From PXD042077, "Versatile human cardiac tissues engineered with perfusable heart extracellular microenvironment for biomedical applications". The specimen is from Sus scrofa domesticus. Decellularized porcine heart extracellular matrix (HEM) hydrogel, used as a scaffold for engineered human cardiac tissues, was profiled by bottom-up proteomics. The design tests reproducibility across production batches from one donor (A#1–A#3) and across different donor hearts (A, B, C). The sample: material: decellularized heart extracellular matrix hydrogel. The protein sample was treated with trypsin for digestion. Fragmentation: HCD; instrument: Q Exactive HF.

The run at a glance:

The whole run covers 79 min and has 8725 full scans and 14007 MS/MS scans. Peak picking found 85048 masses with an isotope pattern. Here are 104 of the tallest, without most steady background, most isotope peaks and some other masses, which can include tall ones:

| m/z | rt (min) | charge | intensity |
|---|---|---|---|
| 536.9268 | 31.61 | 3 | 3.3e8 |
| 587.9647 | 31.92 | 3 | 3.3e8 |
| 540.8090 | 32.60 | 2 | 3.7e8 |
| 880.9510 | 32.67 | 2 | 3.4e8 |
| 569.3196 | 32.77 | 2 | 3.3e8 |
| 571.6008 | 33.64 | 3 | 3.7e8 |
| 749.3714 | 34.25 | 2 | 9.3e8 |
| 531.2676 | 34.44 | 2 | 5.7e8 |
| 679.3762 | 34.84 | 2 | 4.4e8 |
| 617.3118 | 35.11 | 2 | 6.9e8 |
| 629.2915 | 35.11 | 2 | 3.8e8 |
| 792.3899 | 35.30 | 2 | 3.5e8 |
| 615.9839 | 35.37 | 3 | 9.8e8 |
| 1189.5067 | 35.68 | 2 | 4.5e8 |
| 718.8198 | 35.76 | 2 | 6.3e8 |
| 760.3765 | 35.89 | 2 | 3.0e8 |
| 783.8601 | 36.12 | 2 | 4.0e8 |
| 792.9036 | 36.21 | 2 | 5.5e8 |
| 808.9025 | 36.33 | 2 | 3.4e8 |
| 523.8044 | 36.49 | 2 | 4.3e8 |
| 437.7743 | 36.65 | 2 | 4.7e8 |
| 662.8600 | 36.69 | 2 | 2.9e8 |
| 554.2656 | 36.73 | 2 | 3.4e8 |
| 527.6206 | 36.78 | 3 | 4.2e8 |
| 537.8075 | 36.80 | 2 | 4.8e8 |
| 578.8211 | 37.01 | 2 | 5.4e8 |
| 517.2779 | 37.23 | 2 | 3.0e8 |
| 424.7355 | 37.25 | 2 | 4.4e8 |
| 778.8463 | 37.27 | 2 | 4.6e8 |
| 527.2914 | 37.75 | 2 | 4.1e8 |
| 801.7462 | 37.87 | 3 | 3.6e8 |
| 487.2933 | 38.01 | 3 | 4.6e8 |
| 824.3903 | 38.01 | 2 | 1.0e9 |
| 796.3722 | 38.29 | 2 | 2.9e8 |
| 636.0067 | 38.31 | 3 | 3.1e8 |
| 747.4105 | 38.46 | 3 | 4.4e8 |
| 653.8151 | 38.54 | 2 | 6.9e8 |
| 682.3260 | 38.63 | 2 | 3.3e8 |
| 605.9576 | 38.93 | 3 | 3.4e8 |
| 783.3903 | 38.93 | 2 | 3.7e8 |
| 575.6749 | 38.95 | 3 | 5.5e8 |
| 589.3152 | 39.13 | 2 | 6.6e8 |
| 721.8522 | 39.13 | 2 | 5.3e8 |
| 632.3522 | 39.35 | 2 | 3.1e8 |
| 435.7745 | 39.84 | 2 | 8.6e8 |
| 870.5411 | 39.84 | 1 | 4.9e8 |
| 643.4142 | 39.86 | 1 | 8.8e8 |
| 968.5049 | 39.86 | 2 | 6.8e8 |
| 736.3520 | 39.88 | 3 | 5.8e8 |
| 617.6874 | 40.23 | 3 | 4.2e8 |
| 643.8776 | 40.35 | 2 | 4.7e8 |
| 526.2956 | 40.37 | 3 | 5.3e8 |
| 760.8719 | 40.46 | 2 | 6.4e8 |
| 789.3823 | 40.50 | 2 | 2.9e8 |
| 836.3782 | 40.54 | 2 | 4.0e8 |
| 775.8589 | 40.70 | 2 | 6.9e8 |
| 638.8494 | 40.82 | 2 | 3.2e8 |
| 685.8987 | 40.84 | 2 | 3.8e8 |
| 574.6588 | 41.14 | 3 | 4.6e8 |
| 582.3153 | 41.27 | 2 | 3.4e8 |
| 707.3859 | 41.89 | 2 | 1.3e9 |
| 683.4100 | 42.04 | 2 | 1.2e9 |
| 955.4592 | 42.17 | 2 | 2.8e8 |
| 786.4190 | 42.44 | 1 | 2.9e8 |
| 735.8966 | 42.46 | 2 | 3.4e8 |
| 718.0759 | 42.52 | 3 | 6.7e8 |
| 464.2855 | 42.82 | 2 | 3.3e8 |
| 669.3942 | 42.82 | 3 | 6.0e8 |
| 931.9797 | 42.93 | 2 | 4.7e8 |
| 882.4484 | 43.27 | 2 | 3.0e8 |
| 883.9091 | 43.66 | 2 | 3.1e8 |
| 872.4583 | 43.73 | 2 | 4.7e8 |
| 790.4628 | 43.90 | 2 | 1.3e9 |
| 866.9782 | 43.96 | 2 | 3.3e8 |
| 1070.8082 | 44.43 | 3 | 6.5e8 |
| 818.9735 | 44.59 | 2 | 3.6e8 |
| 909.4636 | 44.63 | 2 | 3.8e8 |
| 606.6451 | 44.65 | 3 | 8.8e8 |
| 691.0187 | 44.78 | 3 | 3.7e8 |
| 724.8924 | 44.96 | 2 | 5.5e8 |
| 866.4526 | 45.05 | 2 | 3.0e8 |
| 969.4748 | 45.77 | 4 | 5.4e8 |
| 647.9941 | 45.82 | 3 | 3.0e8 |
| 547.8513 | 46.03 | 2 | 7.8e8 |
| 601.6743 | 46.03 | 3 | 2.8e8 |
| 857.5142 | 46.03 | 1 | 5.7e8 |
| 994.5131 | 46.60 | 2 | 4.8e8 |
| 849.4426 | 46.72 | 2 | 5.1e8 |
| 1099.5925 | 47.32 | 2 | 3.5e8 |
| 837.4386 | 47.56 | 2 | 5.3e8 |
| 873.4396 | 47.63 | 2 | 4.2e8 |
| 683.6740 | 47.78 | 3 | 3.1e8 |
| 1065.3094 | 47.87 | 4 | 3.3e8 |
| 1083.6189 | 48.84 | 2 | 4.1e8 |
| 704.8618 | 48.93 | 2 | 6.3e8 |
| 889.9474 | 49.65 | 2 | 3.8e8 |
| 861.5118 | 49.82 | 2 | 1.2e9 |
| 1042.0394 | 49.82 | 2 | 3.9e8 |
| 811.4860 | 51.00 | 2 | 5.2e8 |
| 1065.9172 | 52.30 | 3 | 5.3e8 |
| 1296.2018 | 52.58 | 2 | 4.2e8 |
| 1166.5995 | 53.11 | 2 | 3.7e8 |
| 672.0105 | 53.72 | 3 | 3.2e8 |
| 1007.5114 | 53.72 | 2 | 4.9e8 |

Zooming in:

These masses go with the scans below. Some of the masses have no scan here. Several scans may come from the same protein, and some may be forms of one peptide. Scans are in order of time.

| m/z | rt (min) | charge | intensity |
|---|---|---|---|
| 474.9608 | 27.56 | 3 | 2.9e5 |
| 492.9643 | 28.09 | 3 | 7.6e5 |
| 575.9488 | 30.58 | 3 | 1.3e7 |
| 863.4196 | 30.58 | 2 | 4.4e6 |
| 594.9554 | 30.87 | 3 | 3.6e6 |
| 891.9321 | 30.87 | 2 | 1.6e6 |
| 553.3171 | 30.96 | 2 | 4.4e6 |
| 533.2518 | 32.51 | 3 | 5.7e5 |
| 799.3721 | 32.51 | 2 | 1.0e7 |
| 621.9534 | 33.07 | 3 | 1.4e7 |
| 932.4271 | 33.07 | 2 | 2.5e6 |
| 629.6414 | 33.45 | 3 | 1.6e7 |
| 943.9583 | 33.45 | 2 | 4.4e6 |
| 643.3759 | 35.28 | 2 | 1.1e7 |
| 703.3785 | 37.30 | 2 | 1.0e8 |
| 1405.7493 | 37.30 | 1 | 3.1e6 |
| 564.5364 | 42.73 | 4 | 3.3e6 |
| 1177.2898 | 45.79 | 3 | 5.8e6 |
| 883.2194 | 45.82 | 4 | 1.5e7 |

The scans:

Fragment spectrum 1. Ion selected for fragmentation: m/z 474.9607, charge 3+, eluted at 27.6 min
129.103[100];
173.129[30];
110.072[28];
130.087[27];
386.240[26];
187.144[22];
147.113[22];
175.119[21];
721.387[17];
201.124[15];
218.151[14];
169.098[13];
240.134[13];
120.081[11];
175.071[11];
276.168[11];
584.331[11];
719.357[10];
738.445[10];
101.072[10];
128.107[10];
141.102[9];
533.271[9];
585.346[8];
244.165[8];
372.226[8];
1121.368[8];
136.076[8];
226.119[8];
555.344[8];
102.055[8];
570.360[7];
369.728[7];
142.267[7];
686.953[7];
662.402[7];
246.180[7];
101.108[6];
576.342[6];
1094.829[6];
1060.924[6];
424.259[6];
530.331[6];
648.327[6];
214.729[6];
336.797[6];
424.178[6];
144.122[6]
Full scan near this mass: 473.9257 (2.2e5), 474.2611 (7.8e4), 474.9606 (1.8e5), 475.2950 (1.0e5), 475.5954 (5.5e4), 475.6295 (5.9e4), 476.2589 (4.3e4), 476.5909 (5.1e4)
Suggested sequence: VTIKDKPAAIPAAK [secure]
Source protein: Titin (A0A480SN35)
Fragment matches:
101.108,Imm-K
129.103,y1-H2O
130.087,y1-NH3
147.113,y1
173.129,a2
201.124,b2
218.151,y2
240.134,internal-PAA
369.728,y8^2
372.226,internal-KDK
386.240,y4
555.344,y11^2
570.360,y6
662.402,y13^2
738.445,y8

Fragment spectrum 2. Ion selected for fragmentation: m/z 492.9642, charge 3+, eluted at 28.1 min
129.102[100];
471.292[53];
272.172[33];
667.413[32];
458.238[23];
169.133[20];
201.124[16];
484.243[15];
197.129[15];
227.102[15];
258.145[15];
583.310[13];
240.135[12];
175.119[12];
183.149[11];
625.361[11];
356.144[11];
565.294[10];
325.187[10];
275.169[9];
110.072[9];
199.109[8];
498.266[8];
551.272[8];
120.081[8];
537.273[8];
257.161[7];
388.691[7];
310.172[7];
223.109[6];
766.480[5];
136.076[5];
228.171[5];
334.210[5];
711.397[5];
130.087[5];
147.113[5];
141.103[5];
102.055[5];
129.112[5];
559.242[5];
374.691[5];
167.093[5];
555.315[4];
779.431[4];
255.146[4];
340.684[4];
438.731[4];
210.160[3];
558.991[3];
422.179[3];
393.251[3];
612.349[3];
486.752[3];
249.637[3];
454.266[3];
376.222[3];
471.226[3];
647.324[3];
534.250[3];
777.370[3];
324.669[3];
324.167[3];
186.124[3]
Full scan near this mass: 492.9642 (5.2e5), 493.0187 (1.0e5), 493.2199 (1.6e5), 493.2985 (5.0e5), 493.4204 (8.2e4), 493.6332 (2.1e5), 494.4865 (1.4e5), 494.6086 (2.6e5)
Suggested sequence: KVPEEKVPVPVQK [secure]
Source protein: Titin (A0A480SN35)
Fragment matches:
102.055,Imm-E
129.102,y1-H2O
130.087,y1-NH3
147.113,y1
210.160,b2-H2O
228.171,b2
257.161,y2-H2O
258.145,y2-NH3
275.169,y2
325.187,internal-PVQ
334.210,y6^2
356.144,internal-PEE
393.251,internal-VPVP
454.266,b4
471.292,y4
484.243,internal-PEEK
555.315,a5
565.294,b5-H2O
583.310,b5
625.361,y11^2
667.413,y6
711.397,b6
766.480,y7

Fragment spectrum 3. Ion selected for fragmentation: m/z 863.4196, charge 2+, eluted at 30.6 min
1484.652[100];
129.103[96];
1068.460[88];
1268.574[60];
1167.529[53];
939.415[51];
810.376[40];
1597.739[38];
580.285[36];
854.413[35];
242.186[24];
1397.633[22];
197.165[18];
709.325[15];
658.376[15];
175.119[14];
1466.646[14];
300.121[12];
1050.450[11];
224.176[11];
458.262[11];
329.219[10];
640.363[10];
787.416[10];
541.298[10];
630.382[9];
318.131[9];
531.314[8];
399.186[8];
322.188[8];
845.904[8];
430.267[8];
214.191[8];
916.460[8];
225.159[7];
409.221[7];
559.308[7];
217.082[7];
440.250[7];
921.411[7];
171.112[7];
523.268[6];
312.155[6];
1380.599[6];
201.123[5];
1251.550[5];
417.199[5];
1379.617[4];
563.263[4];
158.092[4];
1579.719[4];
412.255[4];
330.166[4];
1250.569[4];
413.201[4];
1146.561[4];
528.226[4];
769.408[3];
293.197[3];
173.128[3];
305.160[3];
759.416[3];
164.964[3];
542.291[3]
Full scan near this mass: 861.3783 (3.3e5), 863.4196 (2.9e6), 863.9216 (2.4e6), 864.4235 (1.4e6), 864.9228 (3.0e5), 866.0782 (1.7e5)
Suggested sequence: KLSETVEETEGNSFR [secure]
Source protein: Titin (A0A480SN35)
Fragment matches:
158.092,y1-NH3
173.128,internal-LS-CO
175.119,y1
201.123,internal-LS
214.191,a2
217.082,internal-SE
224.176,b2-H2O
225.159,b2-NH3
242.186,b2
300.121,internal-SET-H2O
305.160,y2-NH3
312.155,internal-LSE-H2O
318.131,internal-SET
322.188,y2
329.219,b3
330.166,internal-LSE
409.221,y3
417.199,internal-SETV
430.267,a4
440.250,b4-H2O
458.262,b4
523.268,y4
531.314,a5
541.298,b5-H2O
542.291,b5-NH3
559.308,b5
563.263,y5-NH3
580.285,y5
630.382,a6
640.363,b6-H2O
658.376,b6
709.325,y6
769.408,b7-H2O
787.416,b7
810.376,y7
854.413,precursor-H2O^2
916.460,b8
921.411,y8-H2O
939.415,y8
1050.450,y9-H2O
1068.460,y9
1146.561,b10
1167.529,y10
1250.569,y11-H2O
1251.550,y11-NH3
1268.574,y11
1379.617,y12-H2O
1380.599,y12-NH3
1397.633,y12
1466.646,y13-H2O
1484.652,y13
1579.719,y14-H2O
1597.739,y14

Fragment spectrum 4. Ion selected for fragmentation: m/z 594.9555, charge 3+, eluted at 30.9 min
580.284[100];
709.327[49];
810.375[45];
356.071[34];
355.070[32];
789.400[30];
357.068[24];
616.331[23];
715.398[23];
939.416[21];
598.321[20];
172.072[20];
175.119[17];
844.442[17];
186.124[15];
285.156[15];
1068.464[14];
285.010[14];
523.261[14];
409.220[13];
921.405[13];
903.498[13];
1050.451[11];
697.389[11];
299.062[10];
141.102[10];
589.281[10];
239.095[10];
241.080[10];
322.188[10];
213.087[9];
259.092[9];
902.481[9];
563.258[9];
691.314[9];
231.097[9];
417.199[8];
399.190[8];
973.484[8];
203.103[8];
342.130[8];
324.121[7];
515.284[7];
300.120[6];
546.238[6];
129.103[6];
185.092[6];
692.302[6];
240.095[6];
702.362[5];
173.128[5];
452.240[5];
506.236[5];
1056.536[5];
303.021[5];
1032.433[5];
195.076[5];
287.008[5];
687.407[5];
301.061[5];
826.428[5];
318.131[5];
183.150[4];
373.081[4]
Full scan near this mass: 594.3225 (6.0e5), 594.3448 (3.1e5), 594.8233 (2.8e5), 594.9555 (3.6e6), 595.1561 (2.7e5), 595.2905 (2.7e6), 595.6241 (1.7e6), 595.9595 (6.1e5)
Compared with scan 3, this peptide measures about 57.02 Da heavier. The peaks in common include that scan's y2, y3, y4, y5, y6, y7, y8 and y9. Shifted by that mass: scan 3's b4 to 515.284, b5 to 616.331, b6 to 715.398, b7 to 844.442, b8 to 973.484.
Suggested sequence: (cam)-KLSETVEETEGNSFR [probable]
Source protein: Titin (A0A480SN35)
Fragment matches:
141.102,b2-H2O^2
172.072,internal-GN
175.119,y1
186.124,b1
203.103,internal-ET-CO
213.087,internal-ET-H2O
231.097,internal-ET
241.080,internal-EE-H2O
259.092,internal-EE
300.120,internal-SET-H2O
318.131,internal-SET
322.188,y2
409.220,y3
417.199,internal-SETV
506.236,y4-NH3
515.284,b4
523.261,y4
563.258,y5-NH3
580.284,y5
589.281,precursor-NH3^3
598.321,b5-H2O
616.331,b5
687.407,a6
691.314,y6-H2O
692.302,y6-NH3
697.389,b6-H2O
709.327,y6
715.398,b6
810.375,y7
826.428,b7-H2O
844.442,b7
921.405,y8-H2O
939.416,y8
973.484,b8
1050.451,y9-H2O
1068.464,y9

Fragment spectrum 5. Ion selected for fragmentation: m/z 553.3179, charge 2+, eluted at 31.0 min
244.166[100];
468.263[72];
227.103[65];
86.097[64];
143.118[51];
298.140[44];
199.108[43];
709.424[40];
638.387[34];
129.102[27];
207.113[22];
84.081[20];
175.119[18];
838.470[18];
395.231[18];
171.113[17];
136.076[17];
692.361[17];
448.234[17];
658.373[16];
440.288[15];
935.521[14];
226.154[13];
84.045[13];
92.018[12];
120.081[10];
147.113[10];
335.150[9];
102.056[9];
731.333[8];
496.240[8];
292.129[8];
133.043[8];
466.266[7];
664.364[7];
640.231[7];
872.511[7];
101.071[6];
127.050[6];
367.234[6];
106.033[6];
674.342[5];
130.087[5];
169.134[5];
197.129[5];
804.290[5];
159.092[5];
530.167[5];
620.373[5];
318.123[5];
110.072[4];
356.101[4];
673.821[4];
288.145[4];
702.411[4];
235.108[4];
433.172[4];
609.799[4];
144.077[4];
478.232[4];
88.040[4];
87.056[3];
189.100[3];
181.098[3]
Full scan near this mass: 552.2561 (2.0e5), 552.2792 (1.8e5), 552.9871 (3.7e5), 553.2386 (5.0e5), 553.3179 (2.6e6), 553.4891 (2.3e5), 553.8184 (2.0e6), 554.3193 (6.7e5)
Suggested sequence: AVPEAPTPVPK [secure]
Source protein: Titin (A0A480SN35)
Fragment matches:
84.045,Imm-E-H2O
84.081,Imm-K-NH3
102.056,Imm-E
129.102,y1-H2O
130.087,y1-NH3
143.118,a2
147.113,y1
171.113,b2
226.154,y2-H2O
244.166,y2
298.140,internal-PEA
395.231,internal-PTPV
440.288,y4
468.263,y9^2
496.240,internal-PEAPT
620.373,y6-H2O
638.387,y6
709.424,y7
838.470,y8
935.521,y9

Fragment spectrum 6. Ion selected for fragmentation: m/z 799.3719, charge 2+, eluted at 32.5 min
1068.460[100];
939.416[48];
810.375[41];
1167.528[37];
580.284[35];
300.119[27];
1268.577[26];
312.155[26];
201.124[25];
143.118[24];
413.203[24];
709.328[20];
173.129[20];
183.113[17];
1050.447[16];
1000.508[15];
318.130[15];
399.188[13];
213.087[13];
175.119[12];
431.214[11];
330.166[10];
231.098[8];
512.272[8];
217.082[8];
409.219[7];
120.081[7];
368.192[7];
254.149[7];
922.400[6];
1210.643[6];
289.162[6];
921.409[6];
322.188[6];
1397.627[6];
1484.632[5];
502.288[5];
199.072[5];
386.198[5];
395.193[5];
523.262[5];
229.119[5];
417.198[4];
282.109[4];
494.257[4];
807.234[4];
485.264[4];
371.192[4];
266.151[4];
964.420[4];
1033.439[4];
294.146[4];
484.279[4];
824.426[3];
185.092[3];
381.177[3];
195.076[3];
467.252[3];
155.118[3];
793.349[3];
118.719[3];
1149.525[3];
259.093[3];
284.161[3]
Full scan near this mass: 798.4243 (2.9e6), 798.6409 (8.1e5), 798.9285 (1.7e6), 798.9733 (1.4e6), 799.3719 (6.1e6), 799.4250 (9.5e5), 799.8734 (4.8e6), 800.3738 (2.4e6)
Relative to scan 3, the neutral mass is about 128.10 Da lighter. The peaks in common include scan 3's y5, y6, y7, y8, y9, y10, y11 and y12. Shifted by that mass: that scan's b3 to 201.124 (b2 here), b4 to 330.166 (b3 here), b5 to 431.214 (b4 here).
Suggested sequence: LSETVEETEGNSFR [secure]
Source protein: Titin (A0A480SN35)
Fragment matches:
120.081,Imm-F
173.129,a2
175.119,y1
183.113,b2-H2O
199.072,internal-SE-H2O
201.124,b2
213.087,internal-ET-H2O
217.082,internal-SE
229.119,internal-VE
231.098,internal-ET
259.093,internal-EE
300.119,internal-SET-H2O
312.155,b3-H2O
318.130,internal-SET
322.188,y2
330.166,b3
409.219,y3
413.203,b4-H2O
417.198,internal-SETV
431.214,b4
512.272,b5-H2O
523.262,y4
580.284,y5
709.328,y6
793.349,y7-NH3
810.375,y7
921.409,y8-H2O
939.416,y8
1050.447,y9-H2O
1068.460,y9
1149.525,y10-H2O
1167.528,y10
1268.577,y11
1397.627,y12

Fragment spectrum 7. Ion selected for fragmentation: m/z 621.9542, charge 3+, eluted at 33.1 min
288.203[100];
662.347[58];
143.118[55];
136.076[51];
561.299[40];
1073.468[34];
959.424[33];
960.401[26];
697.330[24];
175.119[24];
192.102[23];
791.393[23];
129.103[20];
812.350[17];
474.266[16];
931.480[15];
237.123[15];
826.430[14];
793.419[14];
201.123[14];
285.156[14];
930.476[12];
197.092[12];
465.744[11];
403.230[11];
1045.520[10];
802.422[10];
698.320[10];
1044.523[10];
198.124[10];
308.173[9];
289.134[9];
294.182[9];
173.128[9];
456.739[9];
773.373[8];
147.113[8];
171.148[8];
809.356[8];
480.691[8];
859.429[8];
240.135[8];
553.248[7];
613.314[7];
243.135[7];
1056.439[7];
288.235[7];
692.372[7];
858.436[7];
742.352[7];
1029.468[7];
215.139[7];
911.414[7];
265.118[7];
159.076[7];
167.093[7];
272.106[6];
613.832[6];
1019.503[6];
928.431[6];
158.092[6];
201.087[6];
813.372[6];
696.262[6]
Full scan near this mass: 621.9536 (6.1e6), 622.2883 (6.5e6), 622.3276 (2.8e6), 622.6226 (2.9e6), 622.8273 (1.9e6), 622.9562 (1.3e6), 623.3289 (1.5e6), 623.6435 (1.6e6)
Suggested sequence: YTC(cam)KYEDLETSADLR [secure]
Source protein: Titin (A0A480SN35)
Fragment matches:
136.076,Imm-Y
158.092,y1-NH3
159.076,internal-SA
175.119,y1
215.139,internal-LE-CO
237.123,a2
243.135,internal-LE
265.118,b2
288.203,y2
289.134,internal-C(cam)K
403.230,y3
474.266,y4
480.691,b7^2
553.248,b4
561.299,y5
662.347,y6
773.373,y7-H2O
791.393,y7
1019.503,y9
1056.439,b8-NH3
1073.468,b8

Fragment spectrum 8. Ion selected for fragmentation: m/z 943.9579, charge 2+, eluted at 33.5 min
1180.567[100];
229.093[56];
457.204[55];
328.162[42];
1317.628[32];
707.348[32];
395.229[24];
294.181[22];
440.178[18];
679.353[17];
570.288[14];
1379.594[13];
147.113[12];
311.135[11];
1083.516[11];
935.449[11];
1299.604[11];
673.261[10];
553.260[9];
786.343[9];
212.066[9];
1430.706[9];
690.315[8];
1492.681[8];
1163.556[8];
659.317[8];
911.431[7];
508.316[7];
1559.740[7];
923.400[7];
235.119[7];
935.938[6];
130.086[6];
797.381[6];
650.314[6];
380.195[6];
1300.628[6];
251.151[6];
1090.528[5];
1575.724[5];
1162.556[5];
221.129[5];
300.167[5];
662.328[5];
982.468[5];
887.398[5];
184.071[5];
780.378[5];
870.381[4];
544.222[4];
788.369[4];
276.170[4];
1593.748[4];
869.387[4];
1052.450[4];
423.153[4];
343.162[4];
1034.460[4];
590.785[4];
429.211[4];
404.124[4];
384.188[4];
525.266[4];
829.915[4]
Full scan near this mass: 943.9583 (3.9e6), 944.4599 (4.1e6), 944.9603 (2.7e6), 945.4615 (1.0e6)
Suggested sequence: NNVEIHPTANC(cam)EITFK [secure]
Source protein: Titin (A0A480SN35)
Fragment matches:
130.086,y1-NH3
147.113,y1
212.066,b2-NH3
229.093,b2
235.119,internal-HP
251.151,internal-IH
276.170,y2-H2O
294.181,y2
300.167,a3
311.135,b3-NH3
328.162,b3
343.162,internal-NVE
380.195,internal-EIH
384.188,internal-PTAN
395.229,y3
404.124,internal-NC(cam)E
429.211,a4
440.178,b4-NH3
457.204,b4
508.316,y4
544.222,internal-PTANC(cam)
553.260,b5-NH3
570.288,b5
590.785,y10^2
650.314,y11-H2O^2
659.317,y11^2
673.261,internal-PTANC(cam)E
679.353,a6
707.348,b6
780.378,y13^2
788.369,b14-H2O^2
797.381,y6
829.915,y14^2
911.431,y7
935.449,precursor-NH3^2
982.468,y8
1083.516,y9
1090.528,b10
1162.556,y10-H2O
1163.556,y10-H2O M+1
1180.567,y10
1317.628,y11
1379.594,b12
1430.706,y12
1492.681,b13
1559.740,y13
1575.724,b14-H2O

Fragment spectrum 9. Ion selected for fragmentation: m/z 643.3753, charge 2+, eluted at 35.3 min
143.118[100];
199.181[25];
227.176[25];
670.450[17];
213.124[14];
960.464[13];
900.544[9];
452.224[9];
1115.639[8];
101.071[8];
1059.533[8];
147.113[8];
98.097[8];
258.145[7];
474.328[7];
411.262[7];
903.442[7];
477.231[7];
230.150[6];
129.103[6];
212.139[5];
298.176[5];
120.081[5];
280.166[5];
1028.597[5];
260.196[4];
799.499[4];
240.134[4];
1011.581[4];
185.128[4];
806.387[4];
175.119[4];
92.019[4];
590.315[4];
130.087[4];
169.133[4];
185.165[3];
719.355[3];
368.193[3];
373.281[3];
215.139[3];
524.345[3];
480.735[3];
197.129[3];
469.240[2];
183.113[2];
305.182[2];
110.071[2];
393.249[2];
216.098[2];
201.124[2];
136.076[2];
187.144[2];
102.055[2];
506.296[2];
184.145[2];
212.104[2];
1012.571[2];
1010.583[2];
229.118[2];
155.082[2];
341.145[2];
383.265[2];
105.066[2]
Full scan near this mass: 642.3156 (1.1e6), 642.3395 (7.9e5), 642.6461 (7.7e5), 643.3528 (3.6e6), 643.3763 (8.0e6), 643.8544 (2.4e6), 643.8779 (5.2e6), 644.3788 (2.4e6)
Suggested sequence: (cam)-LSQTEPVTLIK [probable]
Source protein: Titin (A0A480SN35)
Fragment matches:
101.071,Imm-Q
102.055,Imm-E
129.103,y1-H2O
130.087,y1-NH3
143.118,a1
147.113,y1
169.133,internal-PV-CO
183.113,internal-VT-H2O
187.144,internal-TL-CO
197.129,internal-PV
199.181,internal-LI-CO
201.124,internal-VT
215.139,internal-TL
216.098,internal-SQ
227.176,internal-LI
230.150,a2
240.134,b2-H2O
258.145,b2
260.196,y2
280.166,internal-PVT-H2O
298.176,internal-PVT
368.193,b3-H2O
373.281,y3
411.262,internal-PVTL
469.240,b4-H2O
474.328,y4
506.296,y9-NH3^2
524.345,internal-PVTLI
670.450,y6
799.499,y7
900.544,y8
1010.583,y9-H2O
1011.581,y9-NH3
1028.597,y9
1115.639,y10

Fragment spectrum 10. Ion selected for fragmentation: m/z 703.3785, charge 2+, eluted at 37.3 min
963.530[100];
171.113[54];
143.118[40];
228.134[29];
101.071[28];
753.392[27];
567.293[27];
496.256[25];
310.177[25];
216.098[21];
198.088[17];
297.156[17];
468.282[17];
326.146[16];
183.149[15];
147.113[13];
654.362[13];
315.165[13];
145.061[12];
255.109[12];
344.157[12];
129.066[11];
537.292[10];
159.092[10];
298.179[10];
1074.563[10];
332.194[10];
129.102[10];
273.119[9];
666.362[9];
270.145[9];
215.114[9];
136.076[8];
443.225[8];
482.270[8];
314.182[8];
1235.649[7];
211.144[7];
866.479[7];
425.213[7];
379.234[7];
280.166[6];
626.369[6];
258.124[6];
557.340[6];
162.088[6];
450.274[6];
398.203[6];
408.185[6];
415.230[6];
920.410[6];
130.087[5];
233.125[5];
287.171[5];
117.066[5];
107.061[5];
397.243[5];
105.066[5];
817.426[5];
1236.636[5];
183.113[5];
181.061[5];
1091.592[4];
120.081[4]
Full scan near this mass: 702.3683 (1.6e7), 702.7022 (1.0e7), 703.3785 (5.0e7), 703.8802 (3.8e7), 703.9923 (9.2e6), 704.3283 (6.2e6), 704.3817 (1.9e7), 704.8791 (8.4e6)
Suggested sequence: VAGSQPISVAWYK [secure]
Source protein: Titin (A0A480SN35)
Fragment matches:
101.071,Imm-Q
117.066,internal-GS-CO
129.066,internal-AG
129.102,y1-H2O
130.087,y1-NH3
136.076,Imm-Y
143.118,a2
145.061,internal-GS
147.113,y1
159.092,Imm-W
171.113,b2
183.149,internal-PI-CO
198.088,internal-SQ-H2O
211.144,internal-PI
216.098,internal-SQ
228.134,b3
255.109,internal-GSQ-H2O
258.124,internal-AW
273.119,internal-GSQ
280.166,internal-PIS-H2O
287.171,a4
297.156,b4-H2O
298.179,internal-PIS
310.177,y2
315.165,b4
344.157,internal-AGSQ
397.243,internal-PISV
415.230,a5
425.213,b5-H2O
443.225,b5
468.282,internal-PISVA
482.270,y8^2
496.256,y3
537.292,y9-H2O^2
567.293,y4
654.362,internal-PISVAW
666.362,y5
753.392,y6
866.479,y7
963.530,y8
1074.563,y9-NH3
1091.592,y9
1235.649,y11

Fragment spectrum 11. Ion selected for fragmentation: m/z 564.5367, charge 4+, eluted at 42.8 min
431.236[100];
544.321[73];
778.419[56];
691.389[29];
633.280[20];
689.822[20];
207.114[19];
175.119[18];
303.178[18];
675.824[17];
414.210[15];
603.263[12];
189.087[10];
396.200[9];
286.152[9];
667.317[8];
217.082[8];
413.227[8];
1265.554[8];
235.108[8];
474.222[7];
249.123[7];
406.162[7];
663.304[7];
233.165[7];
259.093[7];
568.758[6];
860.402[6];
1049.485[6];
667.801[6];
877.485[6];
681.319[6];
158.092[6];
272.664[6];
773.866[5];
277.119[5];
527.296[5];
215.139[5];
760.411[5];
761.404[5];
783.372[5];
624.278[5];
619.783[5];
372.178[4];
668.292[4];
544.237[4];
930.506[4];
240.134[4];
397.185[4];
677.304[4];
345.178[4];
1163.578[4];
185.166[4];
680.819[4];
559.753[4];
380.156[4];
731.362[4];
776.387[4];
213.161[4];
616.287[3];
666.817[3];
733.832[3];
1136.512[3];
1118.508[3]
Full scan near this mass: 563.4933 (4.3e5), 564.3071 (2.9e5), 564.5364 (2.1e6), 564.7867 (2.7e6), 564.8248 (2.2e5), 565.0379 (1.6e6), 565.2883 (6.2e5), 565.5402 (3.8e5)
Suggested sequence: SEKEEKEFEELVSFIQQR [secure]
Source protein: Titin (A0A480SN35)
Fragment matches:
158.092,y1-NH3
175.119,y1
185.166,internal-LV-CO
189.087,a2
207.114,internal-SF-CO
213.161,internal-LV
217.082,b2
235.108,internal-SF
249.123,internal-EF-CO
259.093,internal-EE
272.664,y4^2
277.119,internal-EF
286.152,y2-NH3
303.178,y2
345.178,b3
372.178,internal-EEL
406.162,internal-EFE
413.227,y3-H2O
414.210,y3-NH3
431.236,y3
474.222,b4
527.296,y4-NH3
544.321,y4
559.753,b9-H2O^2
568.758,b9^2
603.263,b5
624.278,b10-H2O^2
633.280,b10^2
680.819,b11-H2O^2
681.319,b11-H2O^2 M+1
689.822,b11^2
691.389,y5
731.362,b6
760.411,y6-H2O
773.866,b13-H2O^2
778.419,y6
860.402,b7
877.485,y7
1118.508,b9-H2O
1136.512,b9
1265.554,b10

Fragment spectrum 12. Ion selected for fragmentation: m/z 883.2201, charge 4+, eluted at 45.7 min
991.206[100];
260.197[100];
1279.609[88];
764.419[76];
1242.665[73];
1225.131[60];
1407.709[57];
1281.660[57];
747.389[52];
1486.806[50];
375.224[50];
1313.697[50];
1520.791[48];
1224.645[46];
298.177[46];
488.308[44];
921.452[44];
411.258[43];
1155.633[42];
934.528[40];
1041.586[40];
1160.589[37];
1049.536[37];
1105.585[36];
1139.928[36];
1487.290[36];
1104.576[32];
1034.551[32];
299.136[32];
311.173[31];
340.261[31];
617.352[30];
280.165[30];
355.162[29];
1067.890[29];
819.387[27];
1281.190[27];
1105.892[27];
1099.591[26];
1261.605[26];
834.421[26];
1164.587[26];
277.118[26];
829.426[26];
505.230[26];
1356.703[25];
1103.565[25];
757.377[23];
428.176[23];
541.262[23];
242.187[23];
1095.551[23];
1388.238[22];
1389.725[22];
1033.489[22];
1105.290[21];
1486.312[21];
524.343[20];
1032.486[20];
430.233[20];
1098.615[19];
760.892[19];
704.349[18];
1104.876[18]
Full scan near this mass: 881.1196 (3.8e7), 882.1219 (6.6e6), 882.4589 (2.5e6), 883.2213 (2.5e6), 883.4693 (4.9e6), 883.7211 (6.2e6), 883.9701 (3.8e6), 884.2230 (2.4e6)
Suggested sequence: LSQTEPVTLIKDIENQTVLKDDDAVFEIDIK [secure]
Source protein: Titin (A0A480SN35)
Fragment matches:
242.187,y2-H2O
260.197,y2
277.118,internal-FE
280.165,internal-PVT-H2O
298.177,internal-PVT
311.173,b3-H2O
375.224,y3
411.258,internal-PVTL
430.233,b4
488.308,y4
505.230,internal-FEID
524.343,internal-PVTLI
541.262,b5-H2O
617.352,y5
704.349,y12^2
747.389,y6-NH3
760.892,y13^2
764.419,y6
934.528,y8
991.206,y26^3
1049.536,y9
1067.890,y28^3
1160.589,y20^2
1164.587,y10
1224.645,y21^2
1261.605,y11-H2O
1279.609,y11
1281.190,y22^2
1388.238,y24^2
1407.709,y12
1486.312,y26^2
1486.806,y26^2 M+1
1520.791,y13

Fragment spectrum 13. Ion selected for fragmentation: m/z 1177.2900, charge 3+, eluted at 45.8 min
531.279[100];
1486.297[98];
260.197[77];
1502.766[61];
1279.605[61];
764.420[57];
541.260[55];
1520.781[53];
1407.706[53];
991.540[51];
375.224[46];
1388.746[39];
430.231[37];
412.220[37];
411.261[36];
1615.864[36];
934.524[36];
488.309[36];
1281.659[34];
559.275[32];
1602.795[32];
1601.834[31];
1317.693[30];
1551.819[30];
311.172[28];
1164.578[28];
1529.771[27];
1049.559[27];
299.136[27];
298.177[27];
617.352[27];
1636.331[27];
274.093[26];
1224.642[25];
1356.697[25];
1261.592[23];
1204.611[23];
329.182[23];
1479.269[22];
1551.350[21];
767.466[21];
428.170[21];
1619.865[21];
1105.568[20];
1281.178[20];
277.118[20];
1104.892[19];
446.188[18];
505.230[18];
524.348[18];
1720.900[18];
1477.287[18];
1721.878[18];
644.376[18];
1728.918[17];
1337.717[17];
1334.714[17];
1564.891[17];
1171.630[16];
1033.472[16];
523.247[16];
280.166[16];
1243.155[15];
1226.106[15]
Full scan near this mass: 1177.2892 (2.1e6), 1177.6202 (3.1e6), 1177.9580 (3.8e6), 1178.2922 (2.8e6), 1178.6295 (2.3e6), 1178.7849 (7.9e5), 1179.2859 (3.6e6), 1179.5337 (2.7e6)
The same neutral mass as scan 12, at another charge and at about the same time. Recurring here: scan 12's y9, y10, y11, y12, y13, y21^2, y22^2 and y26^2.
Suggested sequence: LSQTEPVTLIKDIENQTVLKDDDAVFEIDIK [secure]
Source protein: Titin (A0A480SN35)
Fragment matches:
260.197,y2
277.118,internal-FE
280.166,internal-PVT-H2O
298.177,internal-PVT
311.172,b3-H2O
329.182,b3
375.224,y3
411.261,internal-PVTL
412.220,b4-H2O
430.231,b4
446.188,internal-SQTE
488.309,y4
505.230,internal-FEID
524.348,internal-PVTLI
531.279,a5
541.260,b5-H2O
559.275,b5
617.352,y5
764.420,y6
934.524,y8
1049.559,y9
1164.578,y10
1171.630,precursor-NH3^3
1224.642,y21^2
1261.592,y11-H2O
1279.605,y11
1281.178,y22^2
1337.717,y23^2
1407.706,y12
1477.287,y26-H2O^2
1486.297,y26^2
1502.766,y13-H2O
1520.781,y13
1601.834,y14-H2O
1619.865,y14
1720.900,y15

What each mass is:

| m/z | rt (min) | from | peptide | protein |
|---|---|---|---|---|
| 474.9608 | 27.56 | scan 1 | VTIKDKPAAIPAAK | Titin (A0A480SN35) |
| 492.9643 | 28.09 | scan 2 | KVPEEKVPVPVQK | Titin (A0A480SN35) |
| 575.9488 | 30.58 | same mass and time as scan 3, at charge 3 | KLSETVEETEGNSFR | Titin (A0A480SN35) |
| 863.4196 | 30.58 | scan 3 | KLSETVEETEGNSFR | Titin (A0A480SN35) |
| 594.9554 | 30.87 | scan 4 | (cam)-KLSETVEETEGNSFR | Titin (A0A480SN35) |
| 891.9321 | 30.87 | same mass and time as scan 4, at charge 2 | (cam)-KLSETVEETEGNSFR | Titin (A0A480SN35) |
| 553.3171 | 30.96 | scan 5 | AVPEAPTPVPK | Titin (A0A480SN35) |
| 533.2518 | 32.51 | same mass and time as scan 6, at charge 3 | LSETVEETEGNSFR | Titin (A0A480SN35) |
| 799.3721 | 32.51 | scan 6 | LSETVEETEGNSFR | Titin (A0A480SN35) |
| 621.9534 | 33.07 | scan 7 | YTC(cam)KYEDLETSADLR | Titin (A0A480SN35) |
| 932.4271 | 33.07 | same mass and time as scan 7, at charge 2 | YTC(cam)KYEDLETSADLR | Titin (A0A480SN35) |
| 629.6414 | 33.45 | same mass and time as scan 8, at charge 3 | NNVEIHPTANC(cam)EITFK | Titin (A0A480SN35) |
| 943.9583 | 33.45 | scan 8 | NNVEIHPTANC(cam)EITFK | Titin (A0A480SN35) |
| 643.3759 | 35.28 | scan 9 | (cam)-LSQTEPVTLIK | Titin (A0A480SN35) |
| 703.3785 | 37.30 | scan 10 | VAGSQPISVAWYK | Titin (A0A480SN35) |
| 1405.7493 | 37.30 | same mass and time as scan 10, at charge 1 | VAGSQPISVAWYK | Titin (A0A480SN35) |
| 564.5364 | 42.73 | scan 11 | SEKEEKEFEELVSFIQQR | Titin (A0A480SN35) |
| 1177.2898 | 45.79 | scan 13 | LSQTEPVTLIKDIENQTVLKDDDAVFEIDIK | Titin (A0A480SN35) |
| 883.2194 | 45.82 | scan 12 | LSQTEPVTLIKDIENQTVLKDDDAVFEIDIK | Titin (A0A480SN35) |

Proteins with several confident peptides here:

- Scans 1, 2, 3, 4, 5, 6, 7, 8, 9, 10, 11, 12 and 13: 11 peptides of Titin (A0A480SN35). These scans cover residues 3721-3735, 3740-3768, 3900-3913, 4099-4147, 4281-4295, 5308-5318 and 5330-5342 of its 28113 residues.